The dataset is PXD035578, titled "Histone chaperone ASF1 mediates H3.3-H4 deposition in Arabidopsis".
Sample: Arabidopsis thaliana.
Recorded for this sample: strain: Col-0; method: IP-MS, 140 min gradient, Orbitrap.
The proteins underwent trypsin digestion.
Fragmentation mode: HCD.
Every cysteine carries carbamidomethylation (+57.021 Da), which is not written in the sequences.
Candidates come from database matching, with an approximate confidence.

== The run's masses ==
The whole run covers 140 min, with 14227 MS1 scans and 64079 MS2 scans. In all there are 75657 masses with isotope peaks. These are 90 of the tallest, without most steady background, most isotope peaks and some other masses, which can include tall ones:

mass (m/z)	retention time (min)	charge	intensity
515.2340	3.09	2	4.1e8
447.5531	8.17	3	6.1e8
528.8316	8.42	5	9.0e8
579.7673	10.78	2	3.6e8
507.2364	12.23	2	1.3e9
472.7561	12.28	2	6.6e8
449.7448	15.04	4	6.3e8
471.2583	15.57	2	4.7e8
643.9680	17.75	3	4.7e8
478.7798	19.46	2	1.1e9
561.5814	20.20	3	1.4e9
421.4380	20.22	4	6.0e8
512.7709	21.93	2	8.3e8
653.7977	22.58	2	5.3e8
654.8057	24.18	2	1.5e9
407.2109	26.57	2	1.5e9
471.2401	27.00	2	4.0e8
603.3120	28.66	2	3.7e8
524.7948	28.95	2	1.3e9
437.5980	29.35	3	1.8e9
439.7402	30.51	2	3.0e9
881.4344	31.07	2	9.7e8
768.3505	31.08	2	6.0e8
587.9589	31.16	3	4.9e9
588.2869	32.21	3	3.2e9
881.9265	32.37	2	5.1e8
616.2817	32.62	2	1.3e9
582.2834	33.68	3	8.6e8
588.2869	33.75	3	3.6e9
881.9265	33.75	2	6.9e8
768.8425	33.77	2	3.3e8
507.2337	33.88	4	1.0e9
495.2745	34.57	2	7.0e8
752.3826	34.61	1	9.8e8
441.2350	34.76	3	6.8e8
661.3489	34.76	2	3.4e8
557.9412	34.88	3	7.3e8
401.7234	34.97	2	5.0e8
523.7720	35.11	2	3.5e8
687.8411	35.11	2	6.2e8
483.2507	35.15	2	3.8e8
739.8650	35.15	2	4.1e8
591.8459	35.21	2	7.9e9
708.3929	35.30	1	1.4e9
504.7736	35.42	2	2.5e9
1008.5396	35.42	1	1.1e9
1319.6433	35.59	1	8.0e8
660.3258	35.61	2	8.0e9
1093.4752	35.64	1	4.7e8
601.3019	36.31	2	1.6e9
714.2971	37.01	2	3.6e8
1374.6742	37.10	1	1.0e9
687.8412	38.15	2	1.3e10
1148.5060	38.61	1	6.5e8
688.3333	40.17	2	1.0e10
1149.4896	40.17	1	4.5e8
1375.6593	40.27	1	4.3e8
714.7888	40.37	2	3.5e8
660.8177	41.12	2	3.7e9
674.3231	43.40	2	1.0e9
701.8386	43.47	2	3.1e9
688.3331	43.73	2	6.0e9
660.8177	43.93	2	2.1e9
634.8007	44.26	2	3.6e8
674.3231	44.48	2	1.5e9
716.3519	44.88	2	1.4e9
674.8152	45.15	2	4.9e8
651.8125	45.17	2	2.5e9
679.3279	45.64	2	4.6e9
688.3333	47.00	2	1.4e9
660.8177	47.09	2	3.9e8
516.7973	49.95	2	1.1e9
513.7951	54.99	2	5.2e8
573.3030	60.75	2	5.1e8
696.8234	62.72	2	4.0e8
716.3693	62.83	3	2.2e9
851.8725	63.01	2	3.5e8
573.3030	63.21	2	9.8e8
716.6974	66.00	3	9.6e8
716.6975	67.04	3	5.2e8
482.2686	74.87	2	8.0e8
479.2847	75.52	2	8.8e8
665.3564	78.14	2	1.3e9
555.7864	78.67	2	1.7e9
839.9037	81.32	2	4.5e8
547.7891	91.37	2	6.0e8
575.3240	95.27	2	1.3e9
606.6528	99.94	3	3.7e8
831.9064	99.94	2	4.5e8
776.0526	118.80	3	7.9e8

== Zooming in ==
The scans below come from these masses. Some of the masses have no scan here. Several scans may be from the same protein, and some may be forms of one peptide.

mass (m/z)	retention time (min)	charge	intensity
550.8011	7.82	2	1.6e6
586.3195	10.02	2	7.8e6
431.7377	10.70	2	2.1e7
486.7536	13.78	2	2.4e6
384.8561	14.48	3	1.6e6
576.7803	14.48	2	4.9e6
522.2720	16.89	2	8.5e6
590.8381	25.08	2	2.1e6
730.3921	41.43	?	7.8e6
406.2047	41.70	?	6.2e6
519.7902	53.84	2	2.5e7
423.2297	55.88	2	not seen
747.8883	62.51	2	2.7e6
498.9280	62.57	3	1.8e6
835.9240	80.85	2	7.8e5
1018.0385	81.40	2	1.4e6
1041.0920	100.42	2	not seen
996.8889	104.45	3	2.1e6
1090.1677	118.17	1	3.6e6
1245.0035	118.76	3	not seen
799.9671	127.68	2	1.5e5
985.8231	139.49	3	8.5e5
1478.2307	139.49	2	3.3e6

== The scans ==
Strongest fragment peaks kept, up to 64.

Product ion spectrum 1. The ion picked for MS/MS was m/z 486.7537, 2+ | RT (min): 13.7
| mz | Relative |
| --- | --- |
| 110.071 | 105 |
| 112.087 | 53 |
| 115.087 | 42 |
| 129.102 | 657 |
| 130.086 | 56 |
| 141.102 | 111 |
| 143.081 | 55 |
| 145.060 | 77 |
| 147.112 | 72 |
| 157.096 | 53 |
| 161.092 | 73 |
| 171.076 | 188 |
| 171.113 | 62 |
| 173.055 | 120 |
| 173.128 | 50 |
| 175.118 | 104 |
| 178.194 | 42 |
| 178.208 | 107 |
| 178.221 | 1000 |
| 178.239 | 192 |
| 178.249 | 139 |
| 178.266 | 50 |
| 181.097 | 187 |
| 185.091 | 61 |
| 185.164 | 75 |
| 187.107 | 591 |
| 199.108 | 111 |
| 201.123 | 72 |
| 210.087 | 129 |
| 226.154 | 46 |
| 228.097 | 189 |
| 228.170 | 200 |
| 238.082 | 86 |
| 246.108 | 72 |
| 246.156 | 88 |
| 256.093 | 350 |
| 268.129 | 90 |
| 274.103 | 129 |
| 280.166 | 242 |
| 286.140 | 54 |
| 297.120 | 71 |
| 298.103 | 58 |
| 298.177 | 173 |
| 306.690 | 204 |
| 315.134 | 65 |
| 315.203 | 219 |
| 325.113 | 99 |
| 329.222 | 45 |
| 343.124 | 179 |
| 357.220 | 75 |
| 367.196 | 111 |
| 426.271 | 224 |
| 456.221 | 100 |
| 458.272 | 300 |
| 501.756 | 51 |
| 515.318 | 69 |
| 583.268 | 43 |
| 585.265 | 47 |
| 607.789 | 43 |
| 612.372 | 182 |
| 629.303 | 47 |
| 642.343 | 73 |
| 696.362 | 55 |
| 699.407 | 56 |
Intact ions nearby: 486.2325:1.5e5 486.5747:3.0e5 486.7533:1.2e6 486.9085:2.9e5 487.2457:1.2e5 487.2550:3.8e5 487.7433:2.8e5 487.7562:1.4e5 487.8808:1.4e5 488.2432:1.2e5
Fragment annotation:
  187.107 y2 +PA
  315.203 y3 +K
  515.318 y5 +TV
  612.372 y6 +P
  306.690 y6^2
  699.407 y7 +S
  173.055 b2 +DG
  274.103 b3 +T
  298.177 y3-17
  256.093 b3-18
  343.124 b4-18
  145.060 a2
  246.108 a3
  268.129 internal TSP-18
  286.140 internal TSP
  426.271 internal PTVK
Possible identities:
* DGTSPTVKPA | 0.99
Protein: T1N15.25 (Q9LP61)

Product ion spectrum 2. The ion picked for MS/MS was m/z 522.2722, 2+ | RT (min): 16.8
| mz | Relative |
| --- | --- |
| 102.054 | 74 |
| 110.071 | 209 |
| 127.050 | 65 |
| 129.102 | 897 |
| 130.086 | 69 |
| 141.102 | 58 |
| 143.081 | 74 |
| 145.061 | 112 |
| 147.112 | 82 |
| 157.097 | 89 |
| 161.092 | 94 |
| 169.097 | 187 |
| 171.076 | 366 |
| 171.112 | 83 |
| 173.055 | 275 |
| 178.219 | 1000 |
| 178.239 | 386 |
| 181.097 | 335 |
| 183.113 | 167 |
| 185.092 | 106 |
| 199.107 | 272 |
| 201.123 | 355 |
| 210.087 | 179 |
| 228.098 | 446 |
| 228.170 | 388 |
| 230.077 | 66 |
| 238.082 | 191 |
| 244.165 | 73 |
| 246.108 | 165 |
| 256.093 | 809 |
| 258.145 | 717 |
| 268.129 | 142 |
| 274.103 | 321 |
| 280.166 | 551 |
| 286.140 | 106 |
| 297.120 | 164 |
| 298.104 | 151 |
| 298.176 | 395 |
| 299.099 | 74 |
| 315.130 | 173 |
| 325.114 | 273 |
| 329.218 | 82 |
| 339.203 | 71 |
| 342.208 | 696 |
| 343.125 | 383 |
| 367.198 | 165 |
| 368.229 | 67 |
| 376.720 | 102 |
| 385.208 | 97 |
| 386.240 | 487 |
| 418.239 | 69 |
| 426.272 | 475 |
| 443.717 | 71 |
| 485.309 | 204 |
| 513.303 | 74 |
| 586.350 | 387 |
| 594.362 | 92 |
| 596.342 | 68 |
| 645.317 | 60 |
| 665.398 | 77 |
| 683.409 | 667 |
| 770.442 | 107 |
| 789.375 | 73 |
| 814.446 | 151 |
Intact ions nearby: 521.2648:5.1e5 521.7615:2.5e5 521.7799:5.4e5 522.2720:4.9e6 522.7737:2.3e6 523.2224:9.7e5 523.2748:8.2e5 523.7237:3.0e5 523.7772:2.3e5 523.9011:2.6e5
Compared with scan 1, the neutral mass is about 71.04 Da heavier. The peaks in common include that scan's b2 and b3. Moved by the same mass, divided by the ion's charge: scan 1's y2 to 258.145 (y3 here), y3 to 386.240 (y4 here), y5 to 586.350 (y6 here), y6 to 683.409 (y7 here), y6^2 to 342.208 (y7^2 here).
Fragment annotation:
  161.092 y2 +AA
  258.145 y3 +P
  386.240 y4 +K
  485.309 y5 +V
  586.350 y6 +T
  683.409 y7 +P
  342.208 y7^2
  770.442 y8 +S
  173.055 b2 +DG
  274.103 b3 +T
  143.081 y2-18
  368.229 y4-18
  665.398 y7-18
  376.720 y8-18^2
  256.093 b3-18
  343.125 b4-18
  145.061 a2
  246.108 a3
  268.129 internal TSP-18
  280.166 internal PTV-18
  286.140 internal TSP
  298.176 internal PTV
  329.218 internal TVK
  385.208 internal SPTV
  426.272 internal PTVK
  594.362 internal PTVKPA
Possible identities:
* DGTSPTVKPAA | 0.99
Protein: T1N15.25 (Q9LP61)

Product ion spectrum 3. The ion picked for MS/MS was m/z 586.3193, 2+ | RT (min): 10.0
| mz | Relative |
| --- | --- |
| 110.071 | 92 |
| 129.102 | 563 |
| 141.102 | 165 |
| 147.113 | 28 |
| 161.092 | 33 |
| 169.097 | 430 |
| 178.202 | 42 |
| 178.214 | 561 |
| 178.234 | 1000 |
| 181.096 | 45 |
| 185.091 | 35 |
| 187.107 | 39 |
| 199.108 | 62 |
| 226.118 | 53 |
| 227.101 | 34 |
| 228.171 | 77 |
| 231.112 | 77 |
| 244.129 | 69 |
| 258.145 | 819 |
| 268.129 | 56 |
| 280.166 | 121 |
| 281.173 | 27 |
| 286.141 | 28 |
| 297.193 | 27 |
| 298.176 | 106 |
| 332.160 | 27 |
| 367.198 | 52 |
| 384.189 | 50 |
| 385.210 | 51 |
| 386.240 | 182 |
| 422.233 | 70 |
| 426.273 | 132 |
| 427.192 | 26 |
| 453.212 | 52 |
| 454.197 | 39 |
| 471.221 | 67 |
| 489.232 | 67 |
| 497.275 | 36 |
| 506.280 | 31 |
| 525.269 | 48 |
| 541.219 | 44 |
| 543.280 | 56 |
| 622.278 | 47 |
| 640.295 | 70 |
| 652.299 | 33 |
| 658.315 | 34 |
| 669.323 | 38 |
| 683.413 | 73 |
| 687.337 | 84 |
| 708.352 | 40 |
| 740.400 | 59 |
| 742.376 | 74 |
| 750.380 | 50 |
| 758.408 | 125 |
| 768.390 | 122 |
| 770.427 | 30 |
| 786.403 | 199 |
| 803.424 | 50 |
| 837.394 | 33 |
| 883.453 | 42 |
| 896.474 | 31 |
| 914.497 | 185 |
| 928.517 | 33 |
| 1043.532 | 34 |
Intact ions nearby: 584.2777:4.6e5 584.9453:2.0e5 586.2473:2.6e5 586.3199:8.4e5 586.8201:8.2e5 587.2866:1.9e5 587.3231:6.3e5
Compared with scan 2, the neutral mass is about 128.09 Da heavier. Shared peaks include that scan's y2, y3, y4, y7 and y8.
Fragment annotation:
  161.092 y2 +AA
  258.145 y3 +P
  386.240 y4 +K
  683.413 y7 +PTV
  770.427 y8 +S
  928.517 y10 +GT
  1043.532 y11 +D
  244.129 b2 +KD
  489.232 b5 +GTS
  687.337 b7 +PT
  786.403 b8 +V
  914.497 b9 +K
  506.280 b10^2 +P
  226.118 b2-18
  227.101 b2-17
  384.189 b4-18
  471.221 b5-18
  669.323 b7-18
  768.390 b8-18
  896.474 b9-18
  497.275 b10-18^2
  758.408 a8
  268.129 internal TSP-18
  280.166 internal PTV-18
  286.141 internal TSP
  297.193 internal KPA
  298.176 internal PTV
  385.210 internal SPTV
  426.273 internal PTVK
Possible identities:
* KDGTSPTVKPAA | 0.99
Protein: T1N15.25 (Q9LP61)

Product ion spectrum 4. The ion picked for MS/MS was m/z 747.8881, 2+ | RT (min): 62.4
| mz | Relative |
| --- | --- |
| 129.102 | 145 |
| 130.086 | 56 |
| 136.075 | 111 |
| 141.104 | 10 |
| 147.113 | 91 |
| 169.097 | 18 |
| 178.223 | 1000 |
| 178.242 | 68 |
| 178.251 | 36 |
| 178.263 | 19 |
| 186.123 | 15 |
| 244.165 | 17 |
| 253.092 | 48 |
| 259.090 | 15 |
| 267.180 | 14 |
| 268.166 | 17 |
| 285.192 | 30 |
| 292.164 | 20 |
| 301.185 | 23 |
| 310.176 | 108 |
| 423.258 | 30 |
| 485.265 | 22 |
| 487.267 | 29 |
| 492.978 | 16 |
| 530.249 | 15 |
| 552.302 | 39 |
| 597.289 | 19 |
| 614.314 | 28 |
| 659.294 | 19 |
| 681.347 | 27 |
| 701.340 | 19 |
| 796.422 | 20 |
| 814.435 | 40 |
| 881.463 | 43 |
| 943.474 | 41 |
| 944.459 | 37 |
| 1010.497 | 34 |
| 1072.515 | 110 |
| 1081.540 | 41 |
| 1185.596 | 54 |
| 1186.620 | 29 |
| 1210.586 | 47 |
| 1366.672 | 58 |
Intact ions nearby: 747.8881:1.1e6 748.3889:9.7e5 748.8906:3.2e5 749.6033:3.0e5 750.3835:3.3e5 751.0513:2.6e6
Fragment annotation:
  147.113 y1 +K
  310.176 y2 +Y
  423.258 y3 +L
  552.302 y4 +E
  681.347 y5 +E
  881.463 y7 +SI
  1010.497 y8 +E
  1081.540 y9 +A
  1210.586 y10 +E
  1366.672 y12 +GV
  186.123 b2 +KG
  285.192 b3 +V
  485.265 b5 +EA
  614.314 b6 +E
  701.340 b7 +S
  814.435 b8 +I
  943.474 b9 +E
  1072.515 b10 +E
  1185.596 b11 +L
  129.102 y1-18
  130.086 y1-17
  292.164 y2-18
  169.097 b2-17
  267.180 b3-18
  268.166 b3-17
  597.289 b6-17
  796.422 b8-18
  259.090 internal EE
  136.075 imm. Y
Possible identities:
* KGVEAESIEELYK | 0.99
Protein: Large ribosomal subunit protein uL18z (RPL5A, Q8LBI1)

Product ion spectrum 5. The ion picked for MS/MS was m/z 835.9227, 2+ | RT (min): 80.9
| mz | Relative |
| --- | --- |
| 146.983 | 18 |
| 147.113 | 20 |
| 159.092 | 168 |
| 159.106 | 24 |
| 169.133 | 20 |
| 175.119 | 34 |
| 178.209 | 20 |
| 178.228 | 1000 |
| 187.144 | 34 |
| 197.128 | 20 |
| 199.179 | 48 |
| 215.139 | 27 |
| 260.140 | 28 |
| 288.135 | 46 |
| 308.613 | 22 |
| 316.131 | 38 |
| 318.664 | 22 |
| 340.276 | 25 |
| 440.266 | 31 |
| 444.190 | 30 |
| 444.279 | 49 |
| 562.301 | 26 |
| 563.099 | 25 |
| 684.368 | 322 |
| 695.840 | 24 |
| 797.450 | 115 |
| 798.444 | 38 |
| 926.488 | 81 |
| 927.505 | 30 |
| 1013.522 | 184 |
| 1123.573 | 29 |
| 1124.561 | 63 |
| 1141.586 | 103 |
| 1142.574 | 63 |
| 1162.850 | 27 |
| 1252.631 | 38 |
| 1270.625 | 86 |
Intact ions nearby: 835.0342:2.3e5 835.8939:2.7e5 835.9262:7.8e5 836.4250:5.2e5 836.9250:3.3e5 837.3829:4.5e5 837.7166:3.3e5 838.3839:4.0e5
Fragment annotation:
  684.368 y6
  797.450 y7 +L
  926.488 y8 +E
  1013.522 y9 +S
  1141.586 y10 +Q
  215.139 b2 +LT
  1270.625 b11
  1123.573 y10-18
  1124.561 y10-17
  197.128 b2-18
  1252.631 b11-18
  187.144 a2
  260.140 internal TW-28
  288.135 internal TW
  316.131 internal WE
  444.190 internal WEQ
  159.092 imm. W
Possible identities:
* LTWEQSELPVSRPE | 0.99
Protein: T1N15.25 (Q9LP61)

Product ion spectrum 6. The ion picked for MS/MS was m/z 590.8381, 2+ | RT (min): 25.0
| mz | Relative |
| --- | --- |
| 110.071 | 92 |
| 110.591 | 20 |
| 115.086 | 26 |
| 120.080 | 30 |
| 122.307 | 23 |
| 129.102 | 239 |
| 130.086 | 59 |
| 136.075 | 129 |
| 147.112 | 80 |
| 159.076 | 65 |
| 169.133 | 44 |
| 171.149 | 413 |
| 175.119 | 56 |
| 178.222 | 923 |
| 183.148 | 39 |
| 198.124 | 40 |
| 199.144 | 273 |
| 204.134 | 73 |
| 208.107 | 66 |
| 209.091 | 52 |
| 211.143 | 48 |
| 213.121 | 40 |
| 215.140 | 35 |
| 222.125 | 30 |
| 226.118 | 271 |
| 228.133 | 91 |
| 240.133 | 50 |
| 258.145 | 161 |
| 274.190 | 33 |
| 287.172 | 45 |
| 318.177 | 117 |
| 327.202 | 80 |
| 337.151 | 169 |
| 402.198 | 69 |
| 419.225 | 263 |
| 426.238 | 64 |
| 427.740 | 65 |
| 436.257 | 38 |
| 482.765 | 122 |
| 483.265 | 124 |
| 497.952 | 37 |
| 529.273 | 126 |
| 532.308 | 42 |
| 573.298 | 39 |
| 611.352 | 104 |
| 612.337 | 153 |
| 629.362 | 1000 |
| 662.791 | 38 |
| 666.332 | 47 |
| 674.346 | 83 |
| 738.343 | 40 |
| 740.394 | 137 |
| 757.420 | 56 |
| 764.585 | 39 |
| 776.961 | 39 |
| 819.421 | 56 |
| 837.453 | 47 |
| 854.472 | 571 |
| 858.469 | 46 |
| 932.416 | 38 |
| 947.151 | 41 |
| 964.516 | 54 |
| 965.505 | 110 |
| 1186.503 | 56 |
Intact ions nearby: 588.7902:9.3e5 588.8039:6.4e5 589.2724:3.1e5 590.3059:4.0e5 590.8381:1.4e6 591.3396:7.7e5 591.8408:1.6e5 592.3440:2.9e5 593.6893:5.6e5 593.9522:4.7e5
Fragment annotation:
  147.112 y1 +K
  204.134 y2 +G
  318.177 y3 +N
  419.225 y4 +T
  532.308 y5 +L
  629.362 y6 +P
  757.420 y7 +Q
  854.472 y8 +P
  427.740 y8^2
  199.144 b2 +VV
  327.202 b3 +Q
  129.102 y1-18
  130.086 y1-17
  402.198 y4-17
  258.145 y5-17^2
  611.352 y6-18
  612.337 y6-17
  740.394 y7-17
  837.453 y8-17
  964.516 y9-18
  965.505 y9-17
  482.765 y9-18^2
  171.149 a2
  183.148 internal PL-28
  198.124 internal QP-28
  211.143 internal PL
  215.140 internal LT
  226.118 internal QP
  228.133 internal VQ
  426.238 internal PLTN
  436.257 internal PQPL
  483.265 y9-18^2 M+1
Possible identities:
* VVQPQPLTNGK | 0.99
Protein: T1N15.25 (Q9LP61)

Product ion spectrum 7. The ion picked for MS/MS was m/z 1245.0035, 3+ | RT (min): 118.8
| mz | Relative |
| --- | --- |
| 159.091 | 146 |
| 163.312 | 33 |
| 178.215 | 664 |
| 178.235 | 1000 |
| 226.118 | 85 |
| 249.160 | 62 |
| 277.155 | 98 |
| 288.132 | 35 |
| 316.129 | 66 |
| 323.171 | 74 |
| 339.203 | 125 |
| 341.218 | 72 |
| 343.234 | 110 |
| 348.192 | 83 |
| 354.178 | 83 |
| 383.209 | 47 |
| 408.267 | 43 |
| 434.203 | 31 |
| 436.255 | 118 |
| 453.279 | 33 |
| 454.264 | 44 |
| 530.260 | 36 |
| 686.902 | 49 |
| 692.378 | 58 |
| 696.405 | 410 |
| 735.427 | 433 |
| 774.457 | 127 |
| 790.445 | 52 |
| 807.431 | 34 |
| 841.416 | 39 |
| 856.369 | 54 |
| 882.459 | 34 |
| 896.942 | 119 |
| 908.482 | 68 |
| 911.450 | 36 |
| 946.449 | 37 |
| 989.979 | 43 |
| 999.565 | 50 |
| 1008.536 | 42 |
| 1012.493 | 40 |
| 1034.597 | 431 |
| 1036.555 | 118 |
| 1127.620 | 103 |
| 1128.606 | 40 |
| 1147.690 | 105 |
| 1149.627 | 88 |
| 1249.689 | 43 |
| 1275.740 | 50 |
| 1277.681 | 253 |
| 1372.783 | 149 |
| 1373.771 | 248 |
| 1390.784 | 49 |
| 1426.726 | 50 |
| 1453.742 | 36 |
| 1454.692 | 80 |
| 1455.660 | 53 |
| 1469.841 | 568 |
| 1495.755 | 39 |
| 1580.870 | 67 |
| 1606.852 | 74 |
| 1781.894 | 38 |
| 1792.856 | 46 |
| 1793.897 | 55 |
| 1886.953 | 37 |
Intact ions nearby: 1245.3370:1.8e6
Fragment annotation:
  343.234 y3 +PVK
  696.405 y6 +PQQ
  1034.597 y9 +PLQ
  1147.690 y10 +L
  1275.740 y11 +Q
  1372.783 y12 +P
  686.902 y12^2
  1469.841 y13 +P
  735.427 y13^2
  1373.771 y24^2
  530.260 b4
  1426.726 b12
  453.279 y4-18
  454.264 y4-17
  807.431 y7-17
  1580.870 y14-17
  383.209 b3-18
  226.118 internal QP
  288.132 internal TW
  316.129 internal WE
  323.171 internal QPP
  339.203 internal IQP
  354.178 internal QPQ
  436.255 internal IQPP
  159.091 imm. W
Possible identities:
* LTWEQSELPVSRPEEIQIQPPQLPLQPQQPVK | 0.90
Protein: T1N15.25 (Q9LP61)

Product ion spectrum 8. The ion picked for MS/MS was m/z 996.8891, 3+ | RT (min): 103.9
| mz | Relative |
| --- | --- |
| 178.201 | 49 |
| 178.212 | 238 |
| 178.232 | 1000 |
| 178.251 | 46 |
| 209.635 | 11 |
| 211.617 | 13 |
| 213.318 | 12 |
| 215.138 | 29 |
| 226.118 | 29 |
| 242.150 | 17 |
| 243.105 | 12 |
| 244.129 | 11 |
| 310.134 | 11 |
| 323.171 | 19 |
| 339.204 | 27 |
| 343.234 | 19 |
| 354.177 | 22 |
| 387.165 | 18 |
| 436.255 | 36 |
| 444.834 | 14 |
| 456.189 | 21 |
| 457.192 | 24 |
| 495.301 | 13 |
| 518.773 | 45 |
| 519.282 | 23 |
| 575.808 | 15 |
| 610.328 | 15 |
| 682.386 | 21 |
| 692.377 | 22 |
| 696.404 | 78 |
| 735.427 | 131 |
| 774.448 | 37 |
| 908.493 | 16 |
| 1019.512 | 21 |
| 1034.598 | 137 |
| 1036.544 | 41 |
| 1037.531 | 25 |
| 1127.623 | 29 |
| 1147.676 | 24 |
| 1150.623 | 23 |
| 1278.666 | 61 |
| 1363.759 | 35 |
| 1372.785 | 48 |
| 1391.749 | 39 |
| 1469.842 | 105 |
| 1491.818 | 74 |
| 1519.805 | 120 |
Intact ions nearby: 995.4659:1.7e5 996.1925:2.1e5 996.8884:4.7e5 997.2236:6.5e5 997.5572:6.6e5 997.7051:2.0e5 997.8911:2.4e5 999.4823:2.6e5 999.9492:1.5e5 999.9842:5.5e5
Compared with scan 7, this peptide measures about 744.34 Da lighter. Shared peaks include scan 7's y3, y6, y9, y10, y12, y13 and y13^2. Moved by the same mass: that scan's b12 to 682.386 (b6 here).
Fragment annotation:
  343.234 y3 +PVK
  696.404 y6 +PQQ
  1034.598 y9 +PLQ
  1147.676 y10 +L
  1372.785 y12 +PQ
  1469.842 y13 +P
  735.427 y13^2
  682.386 b6
  908.493 b8 +PE
  1037.531 b9 +E
  1150.623 b10 +I
  575.808 b10^2
  1278.666 b11 +Q
  1391.749 b12 +I
  1519.805 b13 +Q
  1019.512 b9-18
  215.138 a2
  1363.759 a12
  1491.818 a13
  323.171 internal QPP
  339.204 internal IQP
  354.177 internal QPQ
  436.255 internal IQPP
Possible identities:
* ELPVSRPEEIQIQPPQLPLQPQQPVK | 0.90
Protein: T1N15.25 (Q9LP61)

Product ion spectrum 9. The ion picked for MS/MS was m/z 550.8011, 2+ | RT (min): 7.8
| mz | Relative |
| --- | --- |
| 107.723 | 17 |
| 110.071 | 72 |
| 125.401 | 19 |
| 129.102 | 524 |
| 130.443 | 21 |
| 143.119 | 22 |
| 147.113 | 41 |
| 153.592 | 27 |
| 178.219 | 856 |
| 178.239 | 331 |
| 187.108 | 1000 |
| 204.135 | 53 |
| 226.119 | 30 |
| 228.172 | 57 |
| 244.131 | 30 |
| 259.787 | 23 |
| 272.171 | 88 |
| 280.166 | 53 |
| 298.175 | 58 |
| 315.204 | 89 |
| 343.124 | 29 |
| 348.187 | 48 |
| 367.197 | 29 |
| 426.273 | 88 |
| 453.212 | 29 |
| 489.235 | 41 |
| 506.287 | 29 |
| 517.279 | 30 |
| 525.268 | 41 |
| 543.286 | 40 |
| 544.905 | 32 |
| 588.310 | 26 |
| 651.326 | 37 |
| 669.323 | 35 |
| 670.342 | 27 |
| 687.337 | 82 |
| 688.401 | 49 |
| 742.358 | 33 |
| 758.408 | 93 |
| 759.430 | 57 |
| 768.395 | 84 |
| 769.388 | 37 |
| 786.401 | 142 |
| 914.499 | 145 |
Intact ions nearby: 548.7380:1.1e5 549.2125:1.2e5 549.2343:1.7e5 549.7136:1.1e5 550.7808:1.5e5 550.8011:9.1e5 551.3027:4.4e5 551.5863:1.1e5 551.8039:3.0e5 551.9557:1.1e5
Against scan 3, this peptide measures about 71.04 Da lighter. Shared peaks include that scan's b2, b5, b7, b8, b9 and b10^2. Moved by the same mass: that scan's y3 to 187.108 (y2 here), y4 to 315.204 (y3 here).
Fragment annotation:
  187.108 y2 +PA
  315.204 y3 +K
  244.131 b2 +KD
  489.235 b5 +GTS
  687.337 b7 +PT
  786.401 b8 +V
  914.499 b9 +K
  506.287 b10^2 +P
  298.175 y3-17
  226.119 b2-18
  669.323 b7-18
  768.395 b8-18
  769.388 b8-17
  758.408 a8
  426.273 internal PTVK
Possible identities:
* KDGTSPTVKPA | 0.99
Protein: T1N15.25 (Q9LP61)

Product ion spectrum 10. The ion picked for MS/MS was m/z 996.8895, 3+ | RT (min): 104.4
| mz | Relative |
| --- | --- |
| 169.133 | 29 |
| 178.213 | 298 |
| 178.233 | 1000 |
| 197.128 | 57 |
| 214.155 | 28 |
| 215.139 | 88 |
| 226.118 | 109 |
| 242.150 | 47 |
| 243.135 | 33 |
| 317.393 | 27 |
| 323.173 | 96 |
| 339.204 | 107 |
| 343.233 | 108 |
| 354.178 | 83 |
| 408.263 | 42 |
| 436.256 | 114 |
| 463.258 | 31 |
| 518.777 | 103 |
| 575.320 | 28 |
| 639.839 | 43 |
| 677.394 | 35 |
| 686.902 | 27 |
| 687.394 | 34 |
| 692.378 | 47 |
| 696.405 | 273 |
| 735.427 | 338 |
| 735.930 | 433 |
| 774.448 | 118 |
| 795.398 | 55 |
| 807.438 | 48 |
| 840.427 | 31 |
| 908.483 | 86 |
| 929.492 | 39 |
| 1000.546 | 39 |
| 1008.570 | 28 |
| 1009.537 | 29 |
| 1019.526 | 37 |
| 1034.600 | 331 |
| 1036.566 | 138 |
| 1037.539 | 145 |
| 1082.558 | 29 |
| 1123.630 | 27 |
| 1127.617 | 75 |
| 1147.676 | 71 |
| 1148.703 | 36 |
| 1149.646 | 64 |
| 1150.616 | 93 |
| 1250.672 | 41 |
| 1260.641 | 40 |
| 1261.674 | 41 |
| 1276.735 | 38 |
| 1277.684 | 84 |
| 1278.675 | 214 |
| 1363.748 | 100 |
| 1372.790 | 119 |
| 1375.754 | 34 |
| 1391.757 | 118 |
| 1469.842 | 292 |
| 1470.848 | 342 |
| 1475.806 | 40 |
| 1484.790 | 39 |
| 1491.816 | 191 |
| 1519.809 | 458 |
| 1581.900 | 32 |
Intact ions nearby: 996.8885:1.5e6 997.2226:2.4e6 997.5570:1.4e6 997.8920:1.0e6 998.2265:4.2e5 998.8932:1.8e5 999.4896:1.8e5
Same precursor as scan 8 and at about the same time. Recurring here: scan 8's b13, y3, y6, y9, y10, y12, y13 and y13^2.
Fragment annotation:
  343.233 y3 +PVK
  696.405 y6 +PQQ
  1034.600 y9 +PLQ
  1147.676 y10 +L
  1372.790 y12 +PQ
  686.902 y12^2
  1469.842 y13 +P
  735.427 y13^2
  243.135 b2 +EL
  908.483 b8
  1037.539 b9 +E
  1150.616 b10 +I
  1278.675 b11 +Q
  639.839 b11^2
  1391.757 b12 +I
  1519.809 b13 +Q
  807.438 y7-17
  1019.526 b9-18
  1260.641 b11-18
  1250.672 b22-18^2
  1363.748 b24-17^2
  215.139 a2
  1009.537 a9
  1491.816 a13
  169.133 internal PV-28
  197.128 internal PV
  214.155 internal IQ-28
  226.118 internal QP
  242.150 internal IQ
  323.173 internal QPP
  339.204 internal IQP
  354.178 internal QPQ
  436.256 internal IQPP
  692.378 internal PLQPQQ
  735.930 y13^2 M+1
  1470.848 y13 M+1
Possible identities:
* ELPVSRPEEIQIQPPQLPLQPQQPVK | 0.90
Protein: T1N15.25 (Q9LP61)

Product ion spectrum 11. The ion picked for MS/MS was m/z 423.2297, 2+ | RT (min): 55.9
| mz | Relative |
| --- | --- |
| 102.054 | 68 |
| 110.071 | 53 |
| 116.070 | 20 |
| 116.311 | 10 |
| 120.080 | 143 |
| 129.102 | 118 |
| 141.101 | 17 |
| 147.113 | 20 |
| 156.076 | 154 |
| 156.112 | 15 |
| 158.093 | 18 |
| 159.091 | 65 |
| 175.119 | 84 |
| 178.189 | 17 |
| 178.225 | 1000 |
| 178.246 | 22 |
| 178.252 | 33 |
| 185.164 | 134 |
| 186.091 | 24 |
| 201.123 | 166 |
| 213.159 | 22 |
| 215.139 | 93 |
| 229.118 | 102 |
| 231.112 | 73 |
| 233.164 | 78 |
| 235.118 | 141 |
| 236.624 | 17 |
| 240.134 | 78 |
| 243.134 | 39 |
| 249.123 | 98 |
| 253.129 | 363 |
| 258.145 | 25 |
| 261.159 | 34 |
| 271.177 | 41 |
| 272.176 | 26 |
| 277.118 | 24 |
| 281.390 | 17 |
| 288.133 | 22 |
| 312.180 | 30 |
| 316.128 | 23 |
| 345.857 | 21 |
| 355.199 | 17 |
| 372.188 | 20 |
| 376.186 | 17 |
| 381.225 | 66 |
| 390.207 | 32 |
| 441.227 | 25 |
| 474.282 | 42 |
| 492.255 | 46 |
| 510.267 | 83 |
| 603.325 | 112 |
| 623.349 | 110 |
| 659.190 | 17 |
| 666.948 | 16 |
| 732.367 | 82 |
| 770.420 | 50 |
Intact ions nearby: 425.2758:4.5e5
Fragment annotation:
  175.119 y1 +R
  603.325 y5
  732.367 y6 +E
  243.134 b2 +LE
  158.093 y1-17
  372.188 b3-18
  215.139 a2
  102.054 imm. E
  120.080 imm. F
Possible identities:
* LEFSPPR | 0.75
* none of these | 0.25
Protein: hypothetical protein (AT9943_LOCUS9594, A0A7G2EII9), if the peptide is right

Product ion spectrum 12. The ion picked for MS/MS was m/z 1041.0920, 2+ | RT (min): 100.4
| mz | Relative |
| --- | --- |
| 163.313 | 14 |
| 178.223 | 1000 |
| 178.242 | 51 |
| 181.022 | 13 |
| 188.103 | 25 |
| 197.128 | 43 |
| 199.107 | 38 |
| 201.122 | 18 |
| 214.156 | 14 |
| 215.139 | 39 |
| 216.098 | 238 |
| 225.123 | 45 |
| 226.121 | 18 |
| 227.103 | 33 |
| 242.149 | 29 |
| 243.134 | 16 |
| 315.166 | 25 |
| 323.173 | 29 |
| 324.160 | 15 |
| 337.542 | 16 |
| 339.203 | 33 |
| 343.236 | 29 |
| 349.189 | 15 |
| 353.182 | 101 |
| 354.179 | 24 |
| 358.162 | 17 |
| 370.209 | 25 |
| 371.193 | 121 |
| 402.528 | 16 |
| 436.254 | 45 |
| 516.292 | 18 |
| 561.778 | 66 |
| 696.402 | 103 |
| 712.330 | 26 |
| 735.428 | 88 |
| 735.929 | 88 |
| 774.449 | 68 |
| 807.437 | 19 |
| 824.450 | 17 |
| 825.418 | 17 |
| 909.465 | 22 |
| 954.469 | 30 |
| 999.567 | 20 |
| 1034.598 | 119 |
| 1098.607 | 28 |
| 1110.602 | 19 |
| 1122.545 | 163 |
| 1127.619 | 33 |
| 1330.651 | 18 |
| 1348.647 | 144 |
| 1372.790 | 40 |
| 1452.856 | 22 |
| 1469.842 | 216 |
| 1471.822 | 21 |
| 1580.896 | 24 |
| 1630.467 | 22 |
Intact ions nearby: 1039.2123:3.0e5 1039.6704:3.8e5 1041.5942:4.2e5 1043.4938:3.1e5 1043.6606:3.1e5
Relative to scan 8, the neutral mass is about 907.48 Da lighter. Recurring here: that scan's y3, y6, y9, y12, y13 and y13^2. Shifted by that mass: scan 8's b11 to 371.193 (b3 here).
Fragment annotation:
  343.236 y3 +PVK
  696.402 y6 +PQQ
  824.450 y7 +Q
  1034.598 y9 +PL
  1372.790 y12 +PQL
  1469.842 y13 +P
  735.428 y13^2
  243.134 b2 +EI
  371.193 b3 +Q
  807.437 y7-17
  1580.896 y14-17
  225.123 b2-18
  353.182 b3-18
  1127.619 b10-17
  215.139 a2
  323.173 internal QPP
  339.203 internal IQP
  354.179 internal QPQ
  370.209 internal QIQ
  436.254 internal IQPP
  735.929 y13^2 M+1
Possible identities:
* EIQIQPPQLPLQPQQPVK | 0.90
Protein: T1N15.25 (Q9LP61)

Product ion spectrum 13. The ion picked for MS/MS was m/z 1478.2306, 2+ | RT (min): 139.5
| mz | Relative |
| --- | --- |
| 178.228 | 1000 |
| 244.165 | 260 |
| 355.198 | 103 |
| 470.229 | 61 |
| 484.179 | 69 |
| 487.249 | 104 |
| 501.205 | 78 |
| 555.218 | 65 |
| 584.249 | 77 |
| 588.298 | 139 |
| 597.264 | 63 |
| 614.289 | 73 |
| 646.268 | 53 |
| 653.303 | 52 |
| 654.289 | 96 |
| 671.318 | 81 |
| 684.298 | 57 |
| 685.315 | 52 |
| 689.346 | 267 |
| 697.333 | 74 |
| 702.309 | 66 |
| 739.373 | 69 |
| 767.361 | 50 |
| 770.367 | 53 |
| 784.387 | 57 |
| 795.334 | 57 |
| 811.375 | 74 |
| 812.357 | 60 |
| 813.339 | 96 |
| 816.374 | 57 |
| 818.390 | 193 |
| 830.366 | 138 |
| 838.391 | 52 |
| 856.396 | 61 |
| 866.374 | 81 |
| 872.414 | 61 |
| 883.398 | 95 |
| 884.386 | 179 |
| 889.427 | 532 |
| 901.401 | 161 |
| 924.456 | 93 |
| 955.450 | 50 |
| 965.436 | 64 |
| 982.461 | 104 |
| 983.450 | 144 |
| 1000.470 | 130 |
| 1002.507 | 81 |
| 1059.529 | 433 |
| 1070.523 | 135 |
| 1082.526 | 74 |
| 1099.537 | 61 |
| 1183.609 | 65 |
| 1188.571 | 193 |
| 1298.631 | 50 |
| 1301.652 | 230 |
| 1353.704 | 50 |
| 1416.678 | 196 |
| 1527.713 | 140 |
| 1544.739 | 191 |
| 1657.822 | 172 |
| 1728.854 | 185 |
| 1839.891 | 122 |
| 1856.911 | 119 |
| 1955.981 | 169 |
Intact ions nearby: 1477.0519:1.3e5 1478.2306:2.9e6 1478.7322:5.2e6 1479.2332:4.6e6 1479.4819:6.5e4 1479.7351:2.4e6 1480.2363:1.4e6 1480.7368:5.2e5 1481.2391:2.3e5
Fragment annotation:
  244.165 y2 +PK
  487.249 y4 +NE
  588.298 y5 +T
  689.346 y6 +T
  818.390 y7 +E
  889.427 y8 +A
  1002.507 y9 +I
  1059.529 y10 +G
  1188.571 y11 +E
  1301.652 y12 +L
  1416.678 y13 +D
  1544.739 y14 +Q
  1657.822 y15 +I
  1728.854 y16 +A
  1856.911 y17 +Q
  1955.981 y18 +V
  702.309 b8
  830.366 b9 +Q
  901.401 b10 +A
  1000.470 b11 +V
  1099.537 b12 +V
  1298.631 b14 +QA
  355.198 y3-18
  470.229 y4-17
  1527.713 y14-17
  1839.891 y17-17
  684.298 b8-18
  812.357 b9-18
  813.339 b9-17
  883.398 b10-18
  982.461 b11-18
  983.450 b11-17
Possible identities:
* SEIGGSGNQAVVQAIQDLEGIAETTNEPK | 0.99
Protein: T1N15.25 (Q9LP61)

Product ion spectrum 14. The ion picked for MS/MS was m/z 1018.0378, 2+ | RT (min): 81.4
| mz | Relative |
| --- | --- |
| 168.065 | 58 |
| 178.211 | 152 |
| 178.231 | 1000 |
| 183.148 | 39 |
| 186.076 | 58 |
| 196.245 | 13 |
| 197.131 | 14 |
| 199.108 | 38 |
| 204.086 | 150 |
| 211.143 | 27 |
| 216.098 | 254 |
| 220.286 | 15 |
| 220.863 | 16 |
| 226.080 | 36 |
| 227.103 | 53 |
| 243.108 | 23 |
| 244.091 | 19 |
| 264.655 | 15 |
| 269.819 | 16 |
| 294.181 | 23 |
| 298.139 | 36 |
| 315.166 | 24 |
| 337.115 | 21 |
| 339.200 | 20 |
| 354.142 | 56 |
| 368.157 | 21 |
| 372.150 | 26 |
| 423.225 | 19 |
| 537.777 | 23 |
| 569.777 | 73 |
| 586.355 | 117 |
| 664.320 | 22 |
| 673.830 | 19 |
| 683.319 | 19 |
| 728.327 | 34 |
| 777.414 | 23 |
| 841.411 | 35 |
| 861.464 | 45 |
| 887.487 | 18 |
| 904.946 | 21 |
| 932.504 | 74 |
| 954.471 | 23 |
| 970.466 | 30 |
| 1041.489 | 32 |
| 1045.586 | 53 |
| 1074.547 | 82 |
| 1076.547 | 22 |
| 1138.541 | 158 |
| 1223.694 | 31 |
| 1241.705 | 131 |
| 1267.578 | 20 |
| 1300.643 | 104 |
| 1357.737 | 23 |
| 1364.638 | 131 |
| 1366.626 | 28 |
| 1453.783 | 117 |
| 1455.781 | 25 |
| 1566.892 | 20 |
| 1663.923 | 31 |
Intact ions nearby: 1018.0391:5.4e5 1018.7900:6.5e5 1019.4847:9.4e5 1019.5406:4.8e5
Fragment annotation:
  586.355 y5
  861.464 y8 +SST
  932.504 y9 +A
  1045.586 y10 +L
  1241.705 y12 +PV
  1453.783 y14 +PD
  1663.923 y16 +PL
  244.091 b2 +EN
  372.150 b3 +Q
  1223.694 y12-18
  887.487 y17-18^2
  226.080 b2-18
  354.142 b3-18
  216.098 a2
  339.200 internal QPL
  423.225 internal PLPD
Possible identities:
* ENQPLPDPVLASSTPQTIK | 0.99
Protein: T1N15.25 (Q9LP61)

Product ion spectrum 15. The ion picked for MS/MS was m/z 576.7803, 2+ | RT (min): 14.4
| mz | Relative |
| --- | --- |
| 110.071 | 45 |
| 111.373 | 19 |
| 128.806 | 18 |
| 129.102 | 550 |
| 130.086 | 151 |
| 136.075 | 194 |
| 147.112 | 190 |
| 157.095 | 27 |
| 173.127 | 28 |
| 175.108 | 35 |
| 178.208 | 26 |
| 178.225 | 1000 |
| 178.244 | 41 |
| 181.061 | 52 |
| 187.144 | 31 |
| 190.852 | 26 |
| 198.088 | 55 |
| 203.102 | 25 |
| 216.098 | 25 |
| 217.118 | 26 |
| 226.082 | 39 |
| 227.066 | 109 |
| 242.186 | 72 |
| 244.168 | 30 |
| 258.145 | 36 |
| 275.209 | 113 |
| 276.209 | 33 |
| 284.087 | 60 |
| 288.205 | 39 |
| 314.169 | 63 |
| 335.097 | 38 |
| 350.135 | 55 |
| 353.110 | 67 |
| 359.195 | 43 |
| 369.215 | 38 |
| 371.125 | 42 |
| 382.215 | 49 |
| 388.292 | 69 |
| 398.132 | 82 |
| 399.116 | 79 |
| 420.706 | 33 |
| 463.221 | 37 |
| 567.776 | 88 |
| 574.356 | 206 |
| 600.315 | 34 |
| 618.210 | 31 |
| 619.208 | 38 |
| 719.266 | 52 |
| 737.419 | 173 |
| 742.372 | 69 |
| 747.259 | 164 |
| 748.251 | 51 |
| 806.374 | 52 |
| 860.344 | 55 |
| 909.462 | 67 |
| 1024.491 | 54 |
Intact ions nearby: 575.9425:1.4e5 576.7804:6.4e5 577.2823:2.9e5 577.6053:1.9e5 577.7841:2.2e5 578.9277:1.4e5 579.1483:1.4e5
Fragment annotation:
  147.112 y1 +K
  275.209 y2 +K
  388.292 y3 +L
  574.356 y5 +GE
  737.419 y6 +Y
  369.215 y6^2
  909.462 y8 +GD
  1024.491 y9 +D
  129.102 y1-18
  130.086 y1-17
  226.082 b2-18
  227.066 b2-17
  284.087 b3-17
  398.132 b4-18
  399.116 b4-17
  618.210 b6-18
  619.208 b6-17
  747.259 b7-18
  748.251 b7-17
  860.344 b8-18
  216.098 a2
  567.776 parent-18^2
  242.186 internal LK
  350.135 internal YGE
  463.221 internal YGEL
  136.075 imm. Y
Possible identities:
* QDGDYGELKK | 0.99
Protein: T1N15.25 (Q9LP61)

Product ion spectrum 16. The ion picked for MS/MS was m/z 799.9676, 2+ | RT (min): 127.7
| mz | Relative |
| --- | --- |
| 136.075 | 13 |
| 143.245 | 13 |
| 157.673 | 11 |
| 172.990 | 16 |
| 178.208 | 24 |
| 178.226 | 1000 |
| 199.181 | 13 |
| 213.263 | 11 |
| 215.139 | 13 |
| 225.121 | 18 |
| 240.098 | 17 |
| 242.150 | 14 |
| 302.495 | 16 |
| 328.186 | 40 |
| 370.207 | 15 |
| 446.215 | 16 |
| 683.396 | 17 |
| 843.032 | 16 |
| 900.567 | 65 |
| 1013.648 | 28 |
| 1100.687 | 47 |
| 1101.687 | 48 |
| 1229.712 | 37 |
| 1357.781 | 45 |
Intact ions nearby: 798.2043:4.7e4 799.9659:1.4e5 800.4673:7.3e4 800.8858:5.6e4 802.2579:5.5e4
Fragment annotation:
  900.567 y8
  1013.648 y9 +I
  1100.687 y10 +S
  1229.712 y11 +E
  1357.781 y12 +Q
  242.150 b2 +LQ
  370.207 b3 +Q
  225.121 b2-17
  1101.687 y10 M+1
Possible identities:
* LQQESIVPLVFGLR | 0.90
Protein: hypothetical protein (AT9943_LOCUS8482, A0A7G2EDQ6)

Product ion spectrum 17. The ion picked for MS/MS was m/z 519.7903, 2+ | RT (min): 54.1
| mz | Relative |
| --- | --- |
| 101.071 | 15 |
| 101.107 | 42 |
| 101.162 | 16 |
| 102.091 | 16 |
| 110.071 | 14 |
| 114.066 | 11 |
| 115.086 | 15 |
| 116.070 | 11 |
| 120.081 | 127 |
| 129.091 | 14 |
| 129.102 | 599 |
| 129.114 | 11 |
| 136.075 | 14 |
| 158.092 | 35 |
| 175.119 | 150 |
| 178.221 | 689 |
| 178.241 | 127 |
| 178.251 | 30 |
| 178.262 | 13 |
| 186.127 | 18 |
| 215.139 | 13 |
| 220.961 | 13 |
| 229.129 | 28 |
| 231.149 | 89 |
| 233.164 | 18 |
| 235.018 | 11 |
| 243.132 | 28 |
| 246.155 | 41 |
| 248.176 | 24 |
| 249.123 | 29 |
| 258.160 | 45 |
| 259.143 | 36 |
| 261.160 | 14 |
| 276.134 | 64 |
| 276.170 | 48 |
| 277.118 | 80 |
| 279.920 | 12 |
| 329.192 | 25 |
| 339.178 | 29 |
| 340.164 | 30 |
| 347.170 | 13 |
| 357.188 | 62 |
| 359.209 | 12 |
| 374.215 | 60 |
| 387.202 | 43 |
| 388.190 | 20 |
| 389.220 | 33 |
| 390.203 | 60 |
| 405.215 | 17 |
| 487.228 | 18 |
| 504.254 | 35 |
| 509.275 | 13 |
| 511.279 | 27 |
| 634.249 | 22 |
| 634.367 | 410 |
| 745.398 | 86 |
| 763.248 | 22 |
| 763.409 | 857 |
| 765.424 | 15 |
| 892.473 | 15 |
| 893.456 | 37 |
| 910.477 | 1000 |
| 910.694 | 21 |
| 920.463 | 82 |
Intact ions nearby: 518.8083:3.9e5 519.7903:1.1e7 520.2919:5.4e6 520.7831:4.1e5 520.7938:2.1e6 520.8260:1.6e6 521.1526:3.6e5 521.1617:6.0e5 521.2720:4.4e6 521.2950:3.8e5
Fragment annotation:
  175.119 y1 +R
  246.155 y2 +A
  374.215 y3 +Q
  634.367 y5 +LF
  763.409 y6 +E
  910.477 y7 +F
  276.170 b2 +KF
  405.215 b3 +E
  158.092 y1-17
  229.129 y2-17
  357.188 y3-17
  504.254 y4-17
  745.398 y6-18
  892.473 y7-18
  893.456 y7-17
  258.160 b2-18
  259.143 b2-17
  387.202 b3-18
  388.190 b3-17
  101.107 a1
  248.176 a2
  511.279 parent-17^2
  215.139 internal EL-28
  233.164 internal LF-28
  243.132 internal EL
  249.123 internal FE-28
  261.160 internal LF
  276.134 internal FQ
  277.118 internal FE
  347.170 internal FQA
  389.220 internal LFQ
  390.203 internal FEL
  101.071 imm. Q
  120.081 imm. F
  129.114 imm. R
Possible identities:
* KFELFQAR | 0.99
Protein: T1N15.25 (Q9LP61)

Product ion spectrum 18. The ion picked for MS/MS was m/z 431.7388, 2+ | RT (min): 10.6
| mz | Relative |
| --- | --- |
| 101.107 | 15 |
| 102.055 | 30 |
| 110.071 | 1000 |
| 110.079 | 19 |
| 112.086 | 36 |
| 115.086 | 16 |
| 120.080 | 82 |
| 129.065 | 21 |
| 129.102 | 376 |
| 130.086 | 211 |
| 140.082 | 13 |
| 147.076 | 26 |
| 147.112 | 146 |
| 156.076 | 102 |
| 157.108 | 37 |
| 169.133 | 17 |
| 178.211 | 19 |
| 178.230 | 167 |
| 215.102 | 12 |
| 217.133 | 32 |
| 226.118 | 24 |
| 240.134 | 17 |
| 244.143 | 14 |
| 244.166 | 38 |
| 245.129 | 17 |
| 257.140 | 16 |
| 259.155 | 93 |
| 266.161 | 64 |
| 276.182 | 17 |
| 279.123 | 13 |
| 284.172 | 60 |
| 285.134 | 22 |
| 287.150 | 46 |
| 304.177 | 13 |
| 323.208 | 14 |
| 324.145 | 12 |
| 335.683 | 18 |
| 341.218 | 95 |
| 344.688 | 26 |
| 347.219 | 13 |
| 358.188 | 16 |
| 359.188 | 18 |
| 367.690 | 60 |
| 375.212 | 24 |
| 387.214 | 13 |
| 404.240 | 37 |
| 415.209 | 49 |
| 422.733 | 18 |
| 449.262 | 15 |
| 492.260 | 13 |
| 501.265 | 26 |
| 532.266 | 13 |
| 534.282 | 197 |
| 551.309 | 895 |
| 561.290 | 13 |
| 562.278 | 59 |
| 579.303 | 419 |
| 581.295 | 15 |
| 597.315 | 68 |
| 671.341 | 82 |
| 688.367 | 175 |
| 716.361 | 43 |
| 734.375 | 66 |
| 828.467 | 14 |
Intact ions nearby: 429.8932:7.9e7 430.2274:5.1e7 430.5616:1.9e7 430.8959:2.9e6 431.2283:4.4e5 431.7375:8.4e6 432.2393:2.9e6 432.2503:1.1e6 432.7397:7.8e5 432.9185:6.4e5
Fragment annotation:
  147.112 y1 +K
  284.172 y2 +H
  304.177 b2 +RF
  375.212 b3 +A
  579.303 b5 +GF
  716.361 b6 +H
  129.102 y1-18
  130.086 y1-17
  266.161 y2-18
  287.150 b2-17
  358.188 b3-17
  415.209 b4-17
  561.290 b5-18
  562.278 b5-17
  276.182 a2
  347.219 a3
  551.309 a5
  688.367 a6
  422.733 parent-18^2
  129.065 internal AG
  257.140 internal FH-28
  285.134 internal FH
  101.107 imm. K
  110.071 imm. H
  112.086 imm. R-17
  120.080 imm. F
Possible identities:
* RFAGFHK | 0.95
Protein: Large ribosomal subunit protein uL18z (RPL5A, Q8LBI1) (or a close relative)

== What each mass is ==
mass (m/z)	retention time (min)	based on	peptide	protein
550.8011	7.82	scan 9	KDGTSPTVKPA	T1N15.25 (Q9LP61)
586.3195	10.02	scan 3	KDGTSPTVKPAA	T1N15.25 (Q9LP61)
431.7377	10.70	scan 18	RFAGFHK	RPL5A (or a close relative)
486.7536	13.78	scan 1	DGTSPTVKPA	T1N15.25 (Q9LP61)
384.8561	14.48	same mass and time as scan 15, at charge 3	QDGDYGELKK	T1N15.25 (Q9LP61)
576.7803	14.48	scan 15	QDGDYGELKK	T1N15.25 (Q9LP61)
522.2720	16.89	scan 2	DGTSPTVKPAA	T1N15.25 (Q9LP61)
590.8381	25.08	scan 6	VVQPQPLTNGK	T1N15.25 (Q9LP61)
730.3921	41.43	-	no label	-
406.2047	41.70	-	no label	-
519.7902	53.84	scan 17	KFELFQAR	T1N15.25 (Q9LP61)
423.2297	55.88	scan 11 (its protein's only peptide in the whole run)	LEFSPPR (uncertain)	hypothetical protein (A0A7G2EII9), if the peptide is right (rests on one peptide)
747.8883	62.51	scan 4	KGVEAESIEELYK	RPL5A
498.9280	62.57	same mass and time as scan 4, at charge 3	KGVEAESIEELYK	RPL5A
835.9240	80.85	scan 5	LTWEQSELPVSRPE	T1N15.25 (Q9LP61)
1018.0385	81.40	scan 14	ENQPLPDPVLASSTPQTIK	T1N15.25 (Q9LP61)
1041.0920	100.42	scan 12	EIQIQPPQLPLQPQQPVK	T1N15.25 (Q9LP61)
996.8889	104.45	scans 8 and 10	ELPVSRPEEIQIQPPQLPLQPQQPVK	T1N15.25 (Q9LP61)
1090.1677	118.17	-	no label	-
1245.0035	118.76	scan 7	LTWEQSELPVSRPEEIQIQPPQLPLQPQQPVK	T1N15.25 (Q9LP61)
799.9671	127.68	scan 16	LQQESIVPLVFGLR	hypothetical protein (A0A7G2EDQ6)
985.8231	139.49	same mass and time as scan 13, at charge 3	SEIGGSGNQAVVQAIQDLEGIAETTNEPK	T1N15.25 (Q9LP61)
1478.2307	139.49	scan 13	SEIGGSGNQAVVQAIQDLEGIAETTNEPK	T1N15.25 (Q9LP61)

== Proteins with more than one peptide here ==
- Scans 1, 2, 3, 5, 6, 7, 8, 9, 10, 12, 13, 14, 15 and 17: 13 peptides of T1N15.25 (Q9LP61). These scans cover residues 283-301, 314-356, 364-375, 504-521 and 531-559 of its 594 residues.
- Scans 4 and 18: 2 peptides of Large ribosomal subunit protein uL18z (RPL5A, Q8LBI1). These scans cover residues 178-184 and 228-240 of its 301 residues. 1 of the peptides could also come from a close relative.